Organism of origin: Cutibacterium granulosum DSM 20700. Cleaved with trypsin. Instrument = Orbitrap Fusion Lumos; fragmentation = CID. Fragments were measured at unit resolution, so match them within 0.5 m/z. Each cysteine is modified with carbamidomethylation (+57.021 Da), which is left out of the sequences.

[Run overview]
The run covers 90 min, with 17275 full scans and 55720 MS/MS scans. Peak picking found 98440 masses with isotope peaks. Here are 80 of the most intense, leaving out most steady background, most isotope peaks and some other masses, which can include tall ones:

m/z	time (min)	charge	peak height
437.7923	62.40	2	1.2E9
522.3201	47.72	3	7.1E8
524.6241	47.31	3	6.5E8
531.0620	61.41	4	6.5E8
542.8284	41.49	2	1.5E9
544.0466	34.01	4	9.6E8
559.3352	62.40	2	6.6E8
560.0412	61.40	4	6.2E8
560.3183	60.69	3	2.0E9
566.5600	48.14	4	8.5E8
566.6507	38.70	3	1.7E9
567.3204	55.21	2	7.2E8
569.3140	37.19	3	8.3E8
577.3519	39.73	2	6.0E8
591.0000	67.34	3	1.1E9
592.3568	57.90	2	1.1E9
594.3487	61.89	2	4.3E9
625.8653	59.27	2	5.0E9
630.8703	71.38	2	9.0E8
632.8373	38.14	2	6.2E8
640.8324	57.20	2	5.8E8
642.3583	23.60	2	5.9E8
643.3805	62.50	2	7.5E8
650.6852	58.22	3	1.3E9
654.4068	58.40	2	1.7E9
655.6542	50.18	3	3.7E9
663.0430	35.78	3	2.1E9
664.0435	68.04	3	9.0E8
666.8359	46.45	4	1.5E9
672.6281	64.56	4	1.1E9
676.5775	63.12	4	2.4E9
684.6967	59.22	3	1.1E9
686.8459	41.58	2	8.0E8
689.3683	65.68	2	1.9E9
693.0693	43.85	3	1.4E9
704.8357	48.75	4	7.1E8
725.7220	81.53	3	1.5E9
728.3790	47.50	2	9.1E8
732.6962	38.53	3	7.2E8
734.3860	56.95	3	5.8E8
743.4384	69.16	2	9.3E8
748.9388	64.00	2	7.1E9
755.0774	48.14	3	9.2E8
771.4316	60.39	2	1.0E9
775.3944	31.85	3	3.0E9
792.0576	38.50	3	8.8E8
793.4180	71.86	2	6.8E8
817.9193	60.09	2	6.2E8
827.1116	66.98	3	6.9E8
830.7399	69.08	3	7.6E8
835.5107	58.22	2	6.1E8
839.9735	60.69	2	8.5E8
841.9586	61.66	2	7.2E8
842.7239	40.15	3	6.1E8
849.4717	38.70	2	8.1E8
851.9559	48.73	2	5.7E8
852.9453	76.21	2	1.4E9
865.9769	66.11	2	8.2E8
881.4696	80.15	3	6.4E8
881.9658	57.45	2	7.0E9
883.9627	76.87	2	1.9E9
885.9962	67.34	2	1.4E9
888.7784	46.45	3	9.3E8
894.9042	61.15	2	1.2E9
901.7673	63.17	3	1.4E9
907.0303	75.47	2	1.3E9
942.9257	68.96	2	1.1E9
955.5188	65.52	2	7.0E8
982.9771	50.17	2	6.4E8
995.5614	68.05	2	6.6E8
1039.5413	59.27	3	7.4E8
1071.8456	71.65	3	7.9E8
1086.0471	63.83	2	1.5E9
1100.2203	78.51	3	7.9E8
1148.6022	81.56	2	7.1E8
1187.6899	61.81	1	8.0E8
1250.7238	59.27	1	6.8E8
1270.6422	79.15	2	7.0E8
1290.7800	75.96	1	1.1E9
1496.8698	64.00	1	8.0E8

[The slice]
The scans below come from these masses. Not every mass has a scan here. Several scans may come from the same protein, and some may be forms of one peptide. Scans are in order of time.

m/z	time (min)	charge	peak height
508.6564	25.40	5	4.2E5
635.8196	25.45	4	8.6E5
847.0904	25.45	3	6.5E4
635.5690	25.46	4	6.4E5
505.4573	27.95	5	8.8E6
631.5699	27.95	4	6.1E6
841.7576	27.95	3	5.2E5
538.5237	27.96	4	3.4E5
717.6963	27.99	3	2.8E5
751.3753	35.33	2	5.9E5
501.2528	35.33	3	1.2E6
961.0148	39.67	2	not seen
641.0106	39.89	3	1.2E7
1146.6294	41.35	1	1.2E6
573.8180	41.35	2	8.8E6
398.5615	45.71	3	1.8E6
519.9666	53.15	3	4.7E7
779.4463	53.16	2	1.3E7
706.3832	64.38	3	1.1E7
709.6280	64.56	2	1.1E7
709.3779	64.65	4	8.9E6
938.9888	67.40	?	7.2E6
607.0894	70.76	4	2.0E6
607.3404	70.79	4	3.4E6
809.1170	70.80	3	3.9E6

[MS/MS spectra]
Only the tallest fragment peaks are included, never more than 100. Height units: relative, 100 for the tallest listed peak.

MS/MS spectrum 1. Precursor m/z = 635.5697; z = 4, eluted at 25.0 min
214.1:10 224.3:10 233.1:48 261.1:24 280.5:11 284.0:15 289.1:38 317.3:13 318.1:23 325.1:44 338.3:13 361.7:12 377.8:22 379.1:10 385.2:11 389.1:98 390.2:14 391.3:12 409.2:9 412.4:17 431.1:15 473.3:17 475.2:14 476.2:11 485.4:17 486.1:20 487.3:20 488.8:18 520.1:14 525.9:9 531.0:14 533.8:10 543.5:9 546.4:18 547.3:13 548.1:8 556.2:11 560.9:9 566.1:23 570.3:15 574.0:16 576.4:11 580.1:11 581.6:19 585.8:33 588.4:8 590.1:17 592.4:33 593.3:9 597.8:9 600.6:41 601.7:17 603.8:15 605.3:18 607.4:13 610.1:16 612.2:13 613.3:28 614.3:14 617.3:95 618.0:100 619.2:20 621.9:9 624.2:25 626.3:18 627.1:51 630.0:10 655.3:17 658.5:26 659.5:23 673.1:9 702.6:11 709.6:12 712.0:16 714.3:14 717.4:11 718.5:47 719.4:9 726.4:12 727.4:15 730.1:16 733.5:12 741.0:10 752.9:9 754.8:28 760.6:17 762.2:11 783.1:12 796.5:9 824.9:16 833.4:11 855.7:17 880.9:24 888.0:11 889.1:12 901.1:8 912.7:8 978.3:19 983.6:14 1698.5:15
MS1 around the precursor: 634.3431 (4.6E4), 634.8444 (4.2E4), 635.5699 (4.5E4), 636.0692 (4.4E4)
Ranking:
- M[Oxidation]IQPADTTVIHLSTVHHTHDNR, 0.90
Ions assigned: 389.1 b3; 233.1 a2; 718.5 y12-H2O²⁺; 289.1 y2; 880.9 b16²⁺; 261.1 b2; 486.1 b4; 655.3 b6-NH3; 760.6 y20³⁺; 485.4 y12³⁺; 727.4 y12²⁺; 390.2 b3 13C; 612.2 b11²⁺; 833.4 y14²⁺; 556.2 y14³⁺

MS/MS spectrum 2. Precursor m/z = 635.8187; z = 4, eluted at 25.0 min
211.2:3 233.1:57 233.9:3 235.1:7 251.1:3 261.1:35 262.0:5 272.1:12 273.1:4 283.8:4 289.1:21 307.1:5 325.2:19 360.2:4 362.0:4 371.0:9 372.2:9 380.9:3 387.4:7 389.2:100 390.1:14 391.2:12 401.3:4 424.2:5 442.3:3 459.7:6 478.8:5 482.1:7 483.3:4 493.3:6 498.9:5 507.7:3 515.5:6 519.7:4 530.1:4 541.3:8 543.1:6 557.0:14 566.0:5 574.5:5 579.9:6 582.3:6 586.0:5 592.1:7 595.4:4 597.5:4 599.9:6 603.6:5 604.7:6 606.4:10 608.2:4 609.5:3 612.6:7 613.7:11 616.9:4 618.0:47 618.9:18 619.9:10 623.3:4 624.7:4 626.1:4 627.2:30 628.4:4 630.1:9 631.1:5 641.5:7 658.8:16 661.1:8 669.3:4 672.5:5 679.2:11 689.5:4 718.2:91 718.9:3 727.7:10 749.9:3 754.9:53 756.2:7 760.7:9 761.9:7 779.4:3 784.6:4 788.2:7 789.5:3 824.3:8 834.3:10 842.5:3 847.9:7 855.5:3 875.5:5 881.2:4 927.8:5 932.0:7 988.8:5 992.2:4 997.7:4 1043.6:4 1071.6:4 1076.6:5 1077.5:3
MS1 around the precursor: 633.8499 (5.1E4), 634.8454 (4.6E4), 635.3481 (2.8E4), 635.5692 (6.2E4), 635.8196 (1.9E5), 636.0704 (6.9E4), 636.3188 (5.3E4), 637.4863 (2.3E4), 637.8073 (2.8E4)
Ranking:
- M[Oxidation]IQPADTTVIHLSTVHHTHDNR picked at isotope +1, 0.98
Ions assigned: 389.2 b3; 233.1 a2; 261.1 b2; 289.1 y2; 658.8 y11²⁺; 390.1 b3 13C; 272.1 y2-NH3; 727.7 y12²⁺; 371.0 b3-H2O; 760.7 y20³⁺; 541.3 y4; 779.4 y6

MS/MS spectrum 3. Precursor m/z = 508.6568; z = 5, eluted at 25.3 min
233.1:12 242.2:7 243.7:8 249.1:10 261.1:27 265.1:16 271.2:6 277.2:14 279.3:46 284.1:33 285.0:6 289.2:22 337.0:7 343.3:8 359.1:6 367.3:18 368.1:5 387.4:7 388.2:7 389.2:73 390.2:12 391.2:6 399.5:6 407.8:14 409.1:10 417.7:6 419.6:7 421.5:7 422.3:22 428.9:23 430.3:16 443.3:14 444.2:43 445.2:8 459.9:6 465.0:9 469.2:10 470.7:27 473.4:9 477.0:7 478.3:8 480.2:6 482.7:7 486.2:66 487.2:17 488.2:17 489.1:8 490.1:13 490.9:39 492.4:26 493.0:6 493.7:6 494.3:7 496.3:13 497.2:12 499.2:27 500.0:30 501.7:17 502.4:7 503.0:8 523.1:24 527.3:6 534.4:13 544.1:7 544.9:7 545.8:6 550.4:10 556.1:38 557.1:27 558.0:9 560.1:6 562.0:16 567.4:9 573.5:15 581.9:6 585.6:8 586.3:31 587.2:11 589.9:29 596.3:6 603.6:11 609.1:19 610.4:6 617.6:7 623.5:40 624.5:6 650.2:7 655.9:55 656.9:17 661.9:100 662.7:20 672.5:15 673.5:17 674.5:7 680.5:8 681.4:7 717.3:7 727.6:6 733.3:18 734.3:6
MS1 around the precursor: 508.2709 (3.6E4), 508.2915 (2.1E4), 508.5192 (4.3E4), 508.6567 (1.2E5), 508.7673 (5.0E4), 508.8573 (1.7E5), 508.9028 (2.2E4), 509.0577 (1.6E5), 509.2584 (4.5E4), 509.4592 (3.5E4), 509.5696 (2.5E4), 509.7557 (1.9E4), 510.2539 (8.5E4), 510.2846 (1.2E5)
Same neutral mass as scan 1, at another charge and at about the same time. The peaks in common include that scan's b2, b3, b4, y2 and y14³⁺.
Ranking:
- M[Oxidation]IQPADTTVIHLSTVHHTHDNR, 0.98
Ions assigned: 661.9 y17³⁺; 389.2 b3; 486.2 b4; 623.5 y16³⁺; 556.1 y14³⁺; 261.1 b2; 289.2 y2; 487.2 b4 13C; 233.1 a2; 390.2 b3 13C; 469.2 b4-NH3

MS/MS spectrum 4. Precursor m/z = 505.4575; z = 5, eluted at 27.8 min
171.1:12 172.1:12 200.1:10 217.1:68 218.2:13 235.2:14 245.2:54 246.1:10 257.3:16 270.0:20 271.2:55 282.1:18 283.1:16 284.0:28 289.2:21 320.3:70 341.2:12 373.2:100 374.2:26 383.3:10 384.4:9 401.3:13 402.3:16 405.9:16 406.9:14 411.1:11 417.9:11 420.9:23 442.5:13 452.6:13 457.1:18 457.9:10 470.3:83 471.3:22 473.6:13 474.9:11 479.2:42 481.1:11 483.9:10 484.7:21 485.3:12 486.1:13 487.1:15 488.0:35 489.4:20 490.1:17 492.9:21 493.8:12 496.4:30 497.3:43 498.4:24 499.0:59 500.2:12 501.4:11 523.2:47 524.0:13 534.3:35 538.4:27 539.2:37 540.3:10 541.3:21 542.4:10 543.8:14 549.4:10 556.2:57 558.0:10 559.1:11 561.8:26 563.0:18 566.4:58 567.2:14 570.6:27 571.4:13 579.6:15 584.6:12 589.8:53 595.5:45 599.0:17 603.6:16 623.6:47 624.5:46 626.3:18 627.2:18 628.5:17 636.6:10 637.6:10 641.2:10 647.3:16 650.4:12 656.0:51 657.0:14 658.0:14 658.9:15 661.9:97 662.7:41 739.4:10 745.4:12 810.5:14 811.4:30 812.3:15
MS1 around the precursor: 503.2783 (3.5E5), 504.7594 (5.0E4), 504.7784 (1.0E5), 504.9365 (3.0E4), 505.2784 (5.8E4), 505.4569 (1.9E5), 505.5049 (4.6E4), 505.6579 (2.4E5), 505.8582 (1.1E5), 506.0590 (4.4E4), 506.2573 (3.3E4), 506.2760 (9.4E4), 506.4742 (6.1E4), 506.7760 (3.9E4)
Relative to scan 3, the neutral mass is about 16.00 Da lighter. Recurring here: scan 3's y2, y14³⁺ and y16³⁺. Moved by the same mass: scan 3's b2 to 245.2, b3 to 373.2, b4 to 470.3.
Ranking:
- MIQPADTTVIHLSTVHHTHDNR, 0.99
Ions assigned: 373.2 b3; 661.9 y17³⁺ or b18³⁺; 470.3 b4; 217.1 a2; 556.2 y14³⁺; 245.2 b2; 589.8 y15³⁺; 623.6 y16³⁺; 374.2 b3 13C; 471.3 b4 13C; 289.2 y2; 541.3 y4 or b5; 658.9 y11²⁺

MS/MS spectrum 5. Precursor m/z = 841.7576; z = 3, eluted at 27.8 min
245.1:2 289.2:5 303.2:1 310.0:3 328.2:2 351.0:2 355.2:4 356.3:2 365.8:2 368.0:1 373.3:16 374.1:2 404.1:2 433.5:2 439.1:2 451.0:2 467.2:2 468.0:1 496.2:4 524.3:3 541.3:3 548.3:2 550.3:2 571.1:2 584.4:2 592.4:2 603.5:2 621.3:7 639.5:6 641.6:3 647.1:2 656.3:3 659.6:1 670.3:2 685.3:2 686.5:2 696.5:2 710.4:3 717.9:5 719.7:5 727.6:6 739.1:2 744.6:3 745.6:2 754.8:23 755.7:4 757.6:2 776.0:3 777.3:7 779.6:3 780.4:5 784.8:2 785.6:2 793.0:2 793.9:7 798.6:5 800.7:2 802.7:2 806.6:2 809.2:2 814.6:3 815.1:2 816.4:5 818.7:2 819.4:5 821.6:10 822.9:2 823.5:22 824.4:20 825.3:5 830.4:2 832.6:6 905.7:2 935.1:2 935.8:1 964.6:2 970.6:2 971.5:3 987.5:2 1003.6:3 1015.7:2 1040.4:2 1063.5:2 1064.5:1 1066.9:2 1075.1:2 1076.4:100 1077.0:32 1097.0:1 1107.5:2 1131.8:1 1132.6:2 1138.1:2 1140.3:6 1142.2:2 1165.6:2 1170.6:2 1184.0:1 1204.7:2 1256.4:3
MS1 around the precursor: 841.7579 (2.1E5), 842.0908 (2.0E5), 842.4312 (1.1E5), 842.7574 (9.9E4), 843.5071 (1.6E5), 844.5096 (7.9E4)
The same neutral mass as scan 4, in a different charge state and at about the same time. The peaks in common include that scan's b2, b3 and y2.
Ranking:
- MIQPADTTVIHLSTVHHTHDNR, 0.90
Ions assigned: 1076.4 y19²⁺; 754.8 b14²⁺; 373.3 b3; 727.6 y12²⁺; 1140.3 y20²⁺; 289.2 y2; 355.2 b3-H2O; 656.3 b6; 404.1 y3; 245.1 b2; 374.1 b3 13C

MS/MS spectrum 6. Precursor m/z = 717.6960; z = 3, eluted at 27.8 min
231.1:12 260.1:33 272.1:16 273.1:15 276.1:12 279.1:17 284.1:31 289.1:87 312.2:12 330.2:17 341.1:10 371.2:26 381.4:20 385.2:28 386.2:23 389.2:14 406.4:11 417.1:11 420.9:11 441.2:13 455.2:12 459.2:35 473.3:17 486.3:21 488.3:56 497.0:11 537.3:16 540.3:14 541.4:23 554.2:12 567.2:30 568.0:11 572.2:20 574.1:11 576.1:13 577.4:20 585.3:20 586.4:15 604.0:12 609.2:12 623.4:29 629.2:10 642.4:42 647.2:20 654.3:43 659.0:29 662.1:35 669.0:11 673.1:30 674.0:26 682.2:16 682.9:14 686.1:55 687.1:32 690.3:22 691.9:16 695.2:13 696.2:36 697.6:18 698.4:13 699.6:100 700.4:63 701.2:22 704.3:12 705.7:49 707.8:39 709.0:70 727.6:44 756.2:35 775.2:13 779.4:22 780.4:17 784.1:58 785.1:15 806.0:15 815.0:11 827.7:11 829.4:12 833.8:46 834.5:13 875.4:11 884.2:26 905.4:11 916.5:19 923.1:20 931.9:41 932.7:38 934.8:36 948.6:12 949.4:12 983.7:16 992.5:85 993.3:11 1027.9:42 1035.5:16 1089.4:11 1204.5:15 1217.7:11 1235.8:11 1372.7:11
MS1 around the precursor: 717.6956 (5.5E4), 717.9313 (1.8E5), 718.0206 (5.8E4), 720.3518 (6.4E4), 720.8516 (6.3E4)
Against scan 5, this peptide measures about 372.18 Da lighter. Shared peaks include scan 5's y2 and y12²⁺. Moved by the same mass: scan 5's b6 to 284.1 (b3 here).
Ranking:
- PADTTVIHLSTVHHTHDNR, 0.99
Ions assigned: 289.1 y2; 992.5 y17²⁺; 784.1 y13²⁺; 833.8 y14²⁺; 727.6 y12²⁺; 1027.9 y18²⁺; 642.4 y5; 931.9 b17²⁺; 934.8 y16²⁺; 662.1 y17³⁺; 284.1 b3; 567.2 b6-H2O; 659.0 y11²⁺; 385.2 b4; 884.2 y15²⁺; 541.4 y4; 779.4 y6; 486.3 b5; 585.3 b6; 916.5 y7; 1035.5 b10; 272.1 y2-NH3; 806.0 b15²⁺; 948.6 b9; 1372.7 b13; 1235.8 b12

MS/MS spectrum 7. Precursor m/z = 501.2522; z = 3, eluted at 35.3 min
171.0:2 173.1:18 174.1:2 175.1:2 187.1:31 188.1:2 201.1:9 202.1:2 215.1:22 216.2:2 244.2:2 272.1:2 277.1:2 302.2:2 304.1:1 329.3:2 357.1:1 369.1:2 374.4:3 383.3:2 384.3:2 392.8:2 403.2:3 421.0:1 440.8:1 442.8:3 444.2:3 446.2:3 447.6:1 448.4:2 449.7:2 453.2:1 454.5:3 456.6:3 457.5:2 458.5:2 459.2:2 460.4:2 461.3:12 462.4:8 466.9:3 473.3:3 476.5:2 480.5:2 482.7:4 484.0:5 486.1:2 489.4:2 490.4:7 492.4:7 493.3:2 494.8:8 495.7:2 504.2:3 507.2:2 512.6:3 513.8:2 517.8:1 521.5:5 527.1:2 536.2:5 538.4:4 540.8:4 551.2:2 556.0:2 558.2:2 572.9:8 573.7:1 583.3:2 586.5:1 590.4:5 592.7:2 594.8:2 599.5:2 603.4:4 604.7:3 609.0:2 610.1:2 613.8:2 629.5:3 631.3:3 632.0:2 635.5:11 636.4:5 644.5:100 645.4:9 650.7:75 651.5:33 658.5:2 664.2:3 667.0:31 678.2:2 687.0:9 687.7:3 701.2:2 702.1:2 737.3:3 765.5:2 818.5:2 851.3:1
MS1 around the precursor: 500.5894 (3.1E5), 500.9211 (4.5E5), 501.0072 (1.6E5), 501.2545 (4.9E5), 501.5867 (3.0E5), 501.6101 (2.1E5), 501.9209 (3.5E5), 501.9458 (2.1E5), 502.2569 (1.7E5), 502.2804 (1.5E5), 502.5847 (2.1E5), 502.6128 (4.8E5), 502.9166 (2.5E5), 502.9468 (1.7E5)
Ranking:
- TIADHLNFESQAR, 0.99
Ions assigned: 644.5 y11²⁺; 187.1 a2; 461.3 y4; 635.5 y11-H2O²⁺; 590.4 y5; 538.4 b5; 374.4 y3; 765.5 b7

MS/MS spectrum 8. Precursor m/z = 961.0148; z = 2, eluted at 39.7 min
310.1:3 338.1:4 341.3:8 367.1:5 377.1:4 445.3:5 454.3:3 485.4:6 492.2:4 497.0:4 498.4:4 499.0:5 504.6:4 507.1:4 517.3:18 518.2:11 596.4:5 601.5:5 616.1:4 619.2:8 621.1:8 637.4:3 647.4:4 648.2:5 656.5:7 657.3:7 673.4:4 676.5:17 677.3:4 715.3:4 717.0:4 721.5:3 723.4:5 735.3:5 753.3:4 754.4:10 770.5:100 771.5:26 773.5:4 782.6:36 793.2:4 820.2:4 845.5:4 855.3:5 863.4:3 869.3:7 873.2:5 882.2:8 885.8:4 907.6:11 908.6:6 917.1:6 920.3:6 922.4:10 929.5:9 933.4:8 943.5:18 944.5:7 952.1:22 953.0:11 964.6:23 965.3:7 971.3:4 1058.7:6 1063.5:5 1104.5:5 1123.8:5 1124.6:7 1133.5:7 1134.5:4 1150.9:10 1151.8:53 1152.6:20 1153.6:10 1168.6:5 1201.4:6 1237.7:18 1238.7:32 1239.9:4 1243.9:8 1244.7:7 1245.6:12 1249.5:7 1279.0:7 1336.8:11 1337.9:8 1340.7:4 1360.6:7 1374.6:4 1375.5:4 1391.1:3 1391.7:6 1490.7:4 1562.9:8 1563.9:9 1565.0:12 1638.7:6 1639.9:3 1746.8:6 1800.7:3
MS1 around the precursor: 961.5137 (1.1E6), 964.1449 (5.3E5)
Ranking:
- TGSLPEVSSVGHPGVTLQR, 0.99
Ions assigned: 770.5 y7; 1151.8 b12; 771.5 b8; 964.6 y9; 952.1 p-H2O²⁺; 1152.6 b12 13C; 517.3 y4; 1237.7 y12; 1336.8 y13; 907.6 y8; 754.4 b8-NH3; 929.5 a10; 1563.9 y15 13C; 882.2 y17²⁺; 341.3 b4-H2O; 1337.9 y13 13C; 1562.9 y15; 908.6 y8 13C; 673.4 y6

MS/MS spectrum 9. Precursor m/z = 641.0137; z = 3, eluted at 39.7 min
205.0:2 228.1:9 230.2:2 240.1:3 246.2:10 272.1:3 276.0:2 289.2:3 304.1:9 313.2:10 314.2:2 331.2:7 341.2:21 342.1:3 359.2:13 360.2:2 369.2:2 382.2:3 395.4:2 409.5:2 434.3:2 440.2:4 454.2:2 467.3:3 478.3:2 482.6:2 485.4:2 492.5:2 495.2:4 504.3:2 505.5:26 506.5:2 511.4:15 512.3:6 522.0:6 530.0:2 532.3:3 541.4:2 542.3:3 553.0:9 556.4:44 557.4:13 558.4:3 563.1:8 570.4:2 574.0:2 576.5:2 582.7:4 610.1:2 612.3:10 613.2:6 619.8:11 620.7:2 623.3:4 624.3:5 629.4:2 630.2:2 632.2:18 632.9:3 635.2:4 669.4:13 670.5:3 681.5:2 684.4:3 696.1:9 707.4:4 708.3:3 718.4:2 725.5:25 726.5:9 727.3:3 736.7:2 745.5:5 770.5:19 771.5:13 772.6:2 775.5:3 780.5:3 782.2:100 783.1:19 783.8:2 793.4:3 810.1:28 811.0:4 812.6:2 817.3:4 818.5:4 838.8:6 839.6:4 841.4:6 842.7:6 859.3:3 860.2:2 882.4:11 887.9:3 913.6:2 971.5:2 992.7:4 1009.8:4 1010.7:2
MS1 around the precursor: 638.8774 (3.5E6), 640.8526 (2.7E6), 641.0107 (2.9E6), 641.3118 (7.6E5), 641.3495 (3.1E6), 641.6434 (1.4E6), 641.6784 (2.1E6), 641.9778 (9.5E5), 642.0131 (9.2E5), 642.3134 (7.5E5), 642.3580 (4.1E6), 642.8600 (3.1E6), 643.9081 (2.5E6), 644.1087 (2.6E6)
Ranking:
- TGSLPEVSSVGHPGVTLQR, 0.98
Ions assigned: 782.2 y15²⁺; 810.1 b17²⁺; 341.2 b4-H2O; 770.5 y7; 359.2 b4; 669.4 y13²⁺; 882.4 y17²⁺; 619.8 y12²⁺; 246.2 b3; 228.1 b3-H2O; 684.4 b7; 360.2 b4 13C

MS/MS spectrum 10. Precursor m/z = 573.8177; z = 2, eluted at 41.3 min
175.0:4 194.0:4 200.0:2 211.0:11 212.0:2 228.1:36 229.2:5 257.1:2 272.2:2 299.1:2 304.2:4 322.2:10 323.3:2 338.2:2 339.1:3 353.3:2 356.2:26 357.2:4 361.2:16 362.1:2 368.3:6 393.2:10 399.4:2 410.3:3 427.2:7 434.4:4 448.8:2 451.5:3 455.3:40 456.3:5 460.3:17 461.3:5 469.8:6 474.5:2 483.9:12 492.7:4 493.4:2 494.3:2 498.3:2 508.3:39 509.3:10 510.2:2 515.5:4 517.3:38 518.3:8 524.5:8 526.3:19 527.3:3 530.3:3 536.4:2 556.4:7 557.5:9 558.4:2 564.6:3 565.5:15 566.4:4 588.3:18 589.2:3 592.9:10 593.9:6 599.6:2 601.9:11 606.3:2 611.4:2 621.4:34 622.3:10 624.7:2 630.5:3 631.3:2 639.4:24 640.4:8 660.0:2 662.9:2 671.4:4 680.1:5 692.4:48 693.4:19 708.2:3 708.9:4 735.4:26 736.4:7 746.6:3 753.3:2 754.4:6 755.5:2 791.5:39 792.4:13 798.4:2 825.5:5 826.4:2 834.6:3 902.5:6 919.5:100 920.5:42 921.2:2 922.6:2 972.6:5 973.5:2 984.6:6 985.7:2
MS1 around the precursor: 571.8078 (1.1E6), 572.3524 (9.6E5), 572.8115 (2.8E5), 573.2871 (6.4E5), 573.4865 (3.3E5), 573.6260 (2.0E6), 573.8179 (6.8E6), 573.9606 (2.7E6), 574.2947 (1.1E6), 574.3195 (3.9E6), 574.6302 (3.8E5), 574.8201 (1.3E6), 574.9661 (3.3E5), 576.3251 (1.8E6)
Ranking:
- VQQVAIDAFR, 0.99
Ions assigned: 919.5 y8; 692.4 y6; 920.5 y8 13C; 455.3 b4; 508.3 y4; 791.5 y7; 228.1 b2; 621.4 y5; 356.2 b3; 639.4 b6; 693.4 y6 13C; 526.3 b5; 460.3 y8²⁺; 792.4 y7 13C; 211.0 b2-NH3; 322.2 y2; 393.2 y3; 524.5 y9²⁺; 640.4 b6 13C; 754.4 b7; 902.5 y8-NH3; 456.3 b4 13C; 972.6 b9; 825.5 b8; 357.2 b3 13C; 304.2 y2-H2O; 527.3 b5 13C; 339.1 b3-NH3; 973.5 b9 13C; 755.5 b7 13C; 826.4 b8 13C

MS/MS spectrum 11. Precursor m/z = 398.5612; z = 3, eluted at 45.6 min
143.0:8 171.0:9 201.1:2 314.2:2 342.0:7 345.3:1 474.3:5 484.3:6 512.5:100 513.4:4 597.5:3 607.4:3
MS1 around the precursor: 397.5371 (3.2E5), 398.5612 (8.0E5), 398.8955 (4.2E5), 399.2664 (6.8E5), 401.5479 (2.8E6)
Ranking:
- KLSFMIEVAR, 0.80
Ions assigned: 474.3 y4; 607.4 b5; 345.3 y3

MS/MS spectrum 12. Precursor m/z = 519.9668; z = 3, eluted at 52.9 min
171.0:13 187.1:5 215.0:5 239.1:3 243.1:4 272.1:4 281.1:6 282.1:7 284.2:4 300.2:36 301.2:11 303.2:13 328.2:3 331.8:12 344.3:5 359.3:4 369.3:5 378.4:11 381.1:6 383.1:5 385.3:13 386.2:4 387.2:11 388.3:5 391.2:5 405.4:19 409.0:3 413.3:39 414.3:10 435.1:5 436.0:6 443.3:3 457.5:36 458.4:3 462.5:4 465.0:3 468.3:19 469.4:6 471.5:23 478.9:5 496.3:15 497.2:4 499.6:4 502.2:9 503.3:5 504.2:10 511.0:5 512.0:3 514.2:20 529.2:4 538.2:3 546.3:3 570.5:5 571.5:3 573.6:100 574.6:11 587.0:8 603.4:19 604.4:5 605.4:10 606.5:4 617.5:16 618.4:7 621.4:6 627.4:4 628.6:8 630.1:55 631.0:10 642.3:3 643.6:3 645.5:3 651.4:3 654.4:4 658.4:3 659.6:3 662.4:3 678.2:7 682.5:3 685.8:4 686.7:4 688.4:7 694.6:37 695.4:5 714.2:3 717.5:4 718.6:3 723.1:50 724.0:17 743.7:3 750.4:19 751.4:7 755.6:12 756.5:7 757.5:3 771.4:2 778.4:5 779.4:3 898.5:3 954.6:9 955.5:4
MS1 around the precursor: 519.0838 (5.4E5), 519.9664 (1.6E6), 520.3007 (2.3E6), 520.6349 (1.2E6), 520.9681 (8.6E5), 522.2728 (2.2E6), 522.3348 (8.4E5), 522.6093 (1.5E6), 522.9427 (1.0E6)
Ranking:
- IGELTMPVFVKPAR, 0.99
Ions assigned: 573.6 y10²⁺; 630.1 y11²⁺; 723.1 y13²⁺; 413.3 b4; 694.6 y12²⁺; 300.2 b3; 457.5 y8²⁺; 471.5 y4; 496.3 b5-H2O; 171.0 b2; 385.3 a4; 414.3 b4 13C; 570.5 y5; 497.2 b5-H2O 13C; 717.5 y6

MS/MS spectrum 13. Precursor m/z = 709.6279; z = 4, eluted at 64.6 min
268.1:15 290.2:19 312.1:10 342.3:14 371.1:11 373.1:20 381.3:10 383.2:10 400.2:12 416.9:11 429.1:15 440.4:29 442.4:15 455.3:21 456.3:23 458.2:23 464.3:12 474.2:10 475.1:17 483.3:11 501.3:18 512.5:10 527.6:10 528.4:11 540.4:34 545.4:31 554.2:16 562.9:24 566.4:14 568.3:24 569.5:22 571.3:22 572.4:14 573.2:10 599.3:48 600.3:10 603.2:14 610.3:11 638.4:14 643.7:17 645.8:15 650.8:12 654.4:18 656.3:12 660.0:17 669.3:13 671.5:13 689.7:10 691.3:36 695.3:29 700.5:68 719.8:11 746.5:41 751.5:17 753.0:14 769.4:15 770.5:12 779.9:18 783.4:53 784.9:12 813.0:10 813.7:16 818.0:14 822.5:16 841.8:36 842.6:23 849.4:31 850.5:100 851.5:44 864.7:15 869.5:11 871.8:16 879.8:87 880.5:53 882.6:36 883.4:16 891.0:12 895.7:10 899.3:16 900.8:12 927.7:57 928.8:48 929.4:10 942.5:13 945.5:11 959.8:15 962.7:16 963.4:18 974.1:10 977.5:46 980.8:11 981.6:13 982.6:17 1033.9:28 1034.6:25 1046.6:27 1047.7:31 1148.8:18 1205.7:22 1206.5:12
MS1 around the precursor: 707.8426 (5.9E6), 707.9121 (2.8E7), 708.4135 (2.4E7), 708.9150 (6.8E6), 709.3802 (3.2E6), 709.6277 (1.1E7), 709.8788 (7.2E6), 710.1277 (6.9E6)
Ranking:
- VVLSEAGILVGPYVVVRPHEWEDDR picked at isotope +1, 0.98
Ions assigned: 850.5 y13²⁺; 879.8 y23³⁺; 927.7 y15²⁺; 599.3 b6; 746.5 y19³⁺; 882.6 b9; 849.4 y6; 290.2 y2; 899.3 y14²⁺; 883.4 b9 13C; 769.4 b8; 981.6 b10; 656.3 b7; 528.4 b5; 600.3 b6 13C; 381.3 b4-H2O

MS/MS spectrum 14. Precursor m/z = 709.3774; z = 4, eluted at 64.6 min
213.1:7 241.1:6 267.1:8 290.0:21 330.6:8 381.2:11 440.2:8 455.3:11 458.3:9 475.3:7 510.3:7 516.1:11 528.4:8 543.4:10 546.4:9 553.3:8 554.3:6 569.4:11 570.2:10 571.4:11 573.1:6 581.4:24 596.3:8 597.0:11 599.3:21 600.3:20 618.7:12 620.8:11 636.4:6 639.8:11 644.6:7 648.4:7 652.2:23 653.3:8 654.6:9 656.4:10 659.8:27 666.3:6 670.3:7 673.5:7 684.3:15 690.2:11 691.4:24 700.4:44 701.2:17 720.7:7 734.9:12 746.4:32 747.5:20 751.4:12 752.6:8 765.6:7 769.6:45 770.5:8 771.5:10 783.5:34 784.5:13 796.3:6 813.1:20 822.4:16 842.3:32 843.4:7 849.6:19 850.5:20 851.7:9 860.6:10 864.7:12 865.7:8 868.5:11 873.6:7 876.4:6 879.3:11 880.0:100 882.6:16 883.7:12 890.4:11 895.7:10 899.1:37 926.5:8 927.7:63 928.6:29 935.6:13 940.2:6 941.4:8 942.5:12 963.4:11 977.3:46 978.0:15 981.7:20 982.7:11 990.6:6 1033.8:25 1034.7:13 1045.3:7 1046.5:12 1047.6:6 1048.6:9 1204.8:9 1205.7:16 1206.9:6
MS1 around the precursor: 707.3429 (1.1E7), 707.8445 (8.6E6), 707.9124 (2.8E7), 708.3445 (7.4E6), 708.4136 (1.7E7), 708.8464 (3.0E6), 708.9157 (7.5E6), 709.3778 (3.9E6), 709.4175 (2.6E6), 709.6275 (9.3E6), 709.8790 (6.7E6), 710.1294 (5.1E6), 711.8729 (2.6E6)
Ranking:
- VVLSEAGILVGPYVVVRPHEWEDDR, 0.99
Ions assigned: 927.7 y15²⁺; 977.3 y16²⁺; 769.6 b8; 899.1 y14²⁺; 746.4 y19³⁺; 1033.8 y17²⁺; 581.4 b6-H2O; 599.3 b6; 290.0 y2; 813.1 y21³⁺; 850.5 y13²⁺; 981.7 b10; 849.6 y6 or b23³⁺; 882.6 b9; 864.7 b9-H2O; 751.4 b8-H2O; 982.7 b10 13C; 381.2 b4-H2O; 656.4 b7; 770.5 b8 13C; 865.7 b9-H2O 13C; 528.4 b5; 510.3 b5-H2O

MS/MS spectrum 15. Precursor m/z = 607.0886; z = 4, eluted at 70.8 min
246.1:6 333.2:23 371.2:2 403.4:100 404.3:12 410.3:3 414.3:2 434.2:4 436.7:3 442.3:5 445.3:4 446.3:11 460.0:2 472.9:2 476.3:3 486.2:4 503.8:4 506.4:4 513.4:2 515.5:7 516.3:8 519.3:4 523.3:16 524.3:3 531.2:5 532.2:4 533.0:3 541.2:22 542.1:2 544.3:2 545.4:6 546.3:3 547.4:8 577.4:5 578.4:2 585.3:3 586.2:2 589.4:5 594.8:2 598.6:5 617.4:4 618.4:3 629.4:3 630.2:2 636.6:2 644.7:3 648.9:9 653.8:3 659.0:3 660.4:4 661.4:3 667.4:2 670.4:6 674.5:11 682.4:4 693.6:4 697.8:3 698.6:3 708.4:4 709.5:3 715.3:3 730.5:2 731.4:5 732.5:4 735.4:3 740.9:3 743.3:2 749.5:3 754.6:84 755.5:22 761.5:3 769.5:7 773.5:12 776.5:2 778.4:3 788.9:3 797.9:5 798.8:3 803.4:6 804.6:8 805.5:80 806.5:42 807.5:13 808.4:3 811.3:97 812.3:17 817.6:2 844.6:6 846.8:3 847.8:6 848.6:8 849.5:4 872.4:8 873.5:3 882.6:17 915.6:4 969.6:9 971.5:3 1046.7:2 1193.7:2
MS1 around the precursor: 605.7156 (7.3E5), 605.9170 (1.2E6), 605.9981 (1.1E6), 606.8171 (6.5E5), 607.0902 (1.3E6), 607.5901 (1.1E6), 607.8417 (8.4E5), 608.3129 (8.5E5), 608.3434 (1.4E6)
Ranking:
- LHPDVLQIHDPELIPMALVFK, 0.99
Ions assigned: 403.4 y7²⁺; 811.3 b14²⁺; 754.6 b13²⁺; 805.5 y7; 806.5 y7 13C; 541.2 b14³⁺; 577.4 y5; 506.4 y4; 708.4 y6; 578.4 y5 13C

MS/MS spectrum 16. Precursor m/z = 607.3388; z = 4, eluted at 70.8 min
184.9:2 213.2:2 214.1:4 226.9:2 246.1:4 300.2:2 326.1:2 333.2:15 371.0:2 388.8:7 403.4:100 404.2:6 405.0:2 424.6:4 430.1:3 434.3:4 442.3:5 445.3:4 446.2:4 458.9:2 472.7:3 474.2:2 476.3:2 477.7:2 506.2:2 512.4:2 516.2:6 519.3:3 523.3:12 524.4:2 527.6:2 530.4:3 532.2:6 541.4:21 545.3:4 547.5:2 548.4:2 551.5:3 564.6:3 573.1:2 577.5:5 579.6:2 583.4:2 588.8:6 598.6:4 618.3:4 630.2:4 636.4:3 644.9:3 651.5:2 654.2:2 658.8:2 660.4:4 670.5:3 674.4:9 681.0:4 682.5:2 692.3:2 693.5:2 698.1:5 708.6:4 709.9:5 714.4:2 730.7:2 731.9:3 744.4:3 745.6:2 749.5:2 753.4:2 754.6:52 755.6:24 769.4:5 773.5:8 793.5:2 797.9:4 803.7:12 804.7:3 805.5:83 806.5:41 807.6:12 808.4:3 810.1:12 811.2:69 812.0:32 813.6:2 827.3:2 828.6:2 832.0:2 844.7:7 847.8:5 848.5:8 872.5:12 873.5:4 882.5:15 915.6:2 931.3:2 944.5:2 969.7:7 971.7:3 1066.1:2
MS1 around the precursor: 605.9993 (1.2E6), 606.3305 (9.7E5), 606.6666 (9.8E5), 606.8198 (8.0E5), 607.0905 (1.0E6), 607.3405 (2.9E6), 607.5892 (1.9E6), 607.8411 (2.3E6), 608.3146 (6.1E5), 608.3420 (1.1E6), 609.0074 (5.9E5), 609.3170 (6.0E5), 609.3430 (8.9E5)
Ranking:
- LHPDVLQIHDPELIPMALVFK picked at isotope +1, 0.98
Ions assigned: 403.4 y7²⁺; 805.5 y7; 811.2 b14²⁺; 754.6 b13²⁺; 806.5 y7 13C; 812.0 y14²⁺; 541.4 b14³⁺; 803.7 b7 or y14-NH3²⁺; 577.5 y5; 445.3 b4-H2O; 506.2 y4

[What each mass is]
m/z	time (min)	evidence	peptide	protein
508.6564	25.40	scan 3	M[Oxidation]IQPADTTVIHLSTVHHTHDNR	Glycosyltransferase, group 1 family protein (U1GGB8)
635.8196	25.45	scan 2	M[Oxidation]IQPADTTVIHLSTVHHTHDNR picked at isotope +1	Glycosyltransferase, group 1 family protein (U1GGB8)
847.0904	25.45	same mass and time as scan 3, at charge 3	M[Oxidation]IQPADTTVIHLSTVHHTHDNR	Glycosyltransferase, group 1 family protein (U1GGB8)
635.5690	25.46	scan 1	M[Oxidation]IQPADTTVIHLSTVHHTHDNR	Glycosyltransferase, group 1 family protein (U1GGB8)
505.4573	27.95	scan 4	MIQPADTTVIHLSTVHHTHDNR	Glycosyltransferase, group 1 family protein (U1GGB8)
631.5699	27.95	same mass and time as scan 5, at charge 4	MIQPADTTVIHLSTVHHTHDNR	Glycosyltransferase, group 1 family protein (U1GGB8)
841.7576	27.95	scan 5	MIQPADTTVIHLSTVHHTHDNR	Glycosyltransferase, group 1 family protein (U1GGB8)
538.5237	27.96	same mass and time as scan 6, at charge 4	PADTTVIHLSTVHHTHDNR	Glycosyltransferase, group 1 family protein (U1GGB8)
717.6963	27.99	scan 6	PADTTVIHLSTVHHTHDNR	Glycosyltransferase, group 1 family protein (U1GGB8)
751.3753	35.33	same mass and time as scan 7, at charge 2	TIADHLNFESQAR	Glycosyltransferase, group 1 family protein (U1GGB8)
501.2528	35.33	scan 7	TIADHLNFESQAR	Glycosyltransferase, group 1 family protein (U1GGB8)
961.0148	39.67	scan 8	TGSLPEVSSVGHPGVTLQR	ddl
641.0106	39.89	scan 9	TGSLPEVSSVGHPGVTLQR	ddl
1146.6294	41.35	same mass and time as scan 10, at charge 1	VQQVAIDAFR	ddl
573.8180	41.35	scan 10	VQQVAIDAFR	ddl
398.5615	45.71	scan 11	KLSFMIEVAR (uncertain)	Glycosyltransferase, group 1 family protein (U1GGB8), if the peptide is right
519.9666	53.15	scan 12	IGELTMPVFVKPAR	ddl
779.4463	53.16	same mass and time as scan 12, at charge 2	IGELTMPVFVKPAR	ddl
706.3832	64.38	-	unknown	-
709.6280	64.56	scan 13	VVLSEAGILVGPYVVVRPHEWEDDR picked at isotope +1	ddl
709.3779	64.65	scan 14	VVLSEAGILVGPYVVVRPHEWEDDR	ddl
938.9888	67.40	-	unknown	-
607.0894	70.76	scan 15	LHPDVLQIHDPELIPMALVFK	Glycosyltransferase, group 1 family protein (U1GGB8)
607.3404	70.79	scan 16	LHPDVLQIHDPELIPMALVFK picked at isotope +1	Glycosyltransferase, group 1 family protein (U1GGB8)
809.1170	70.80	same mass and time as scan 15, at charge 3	LHPDVLQIHDPELIPMALVFK	Glycosyltransferase, group 1 family protein (U1GGB8)

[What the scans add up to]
- Scans 1, 2, 3, 4, 5, 6, 7, 15 and 16: 4 peptides of Glycosyltransferase, group 1 family protein (H641_03727, U1GGB8). These scans cover residues 1-22, 81-101 and 348-360 of its 854 residues. Scan 11 may belong here too.
- Scans 8, 9, 10, 12, 13 and 14: 4 peptides of D-alanine--D-alanine ligase (ddl, U1FEY4). These scans cover residues 64-82, 146-170, 177-190 and 290-299 of its 366 residues.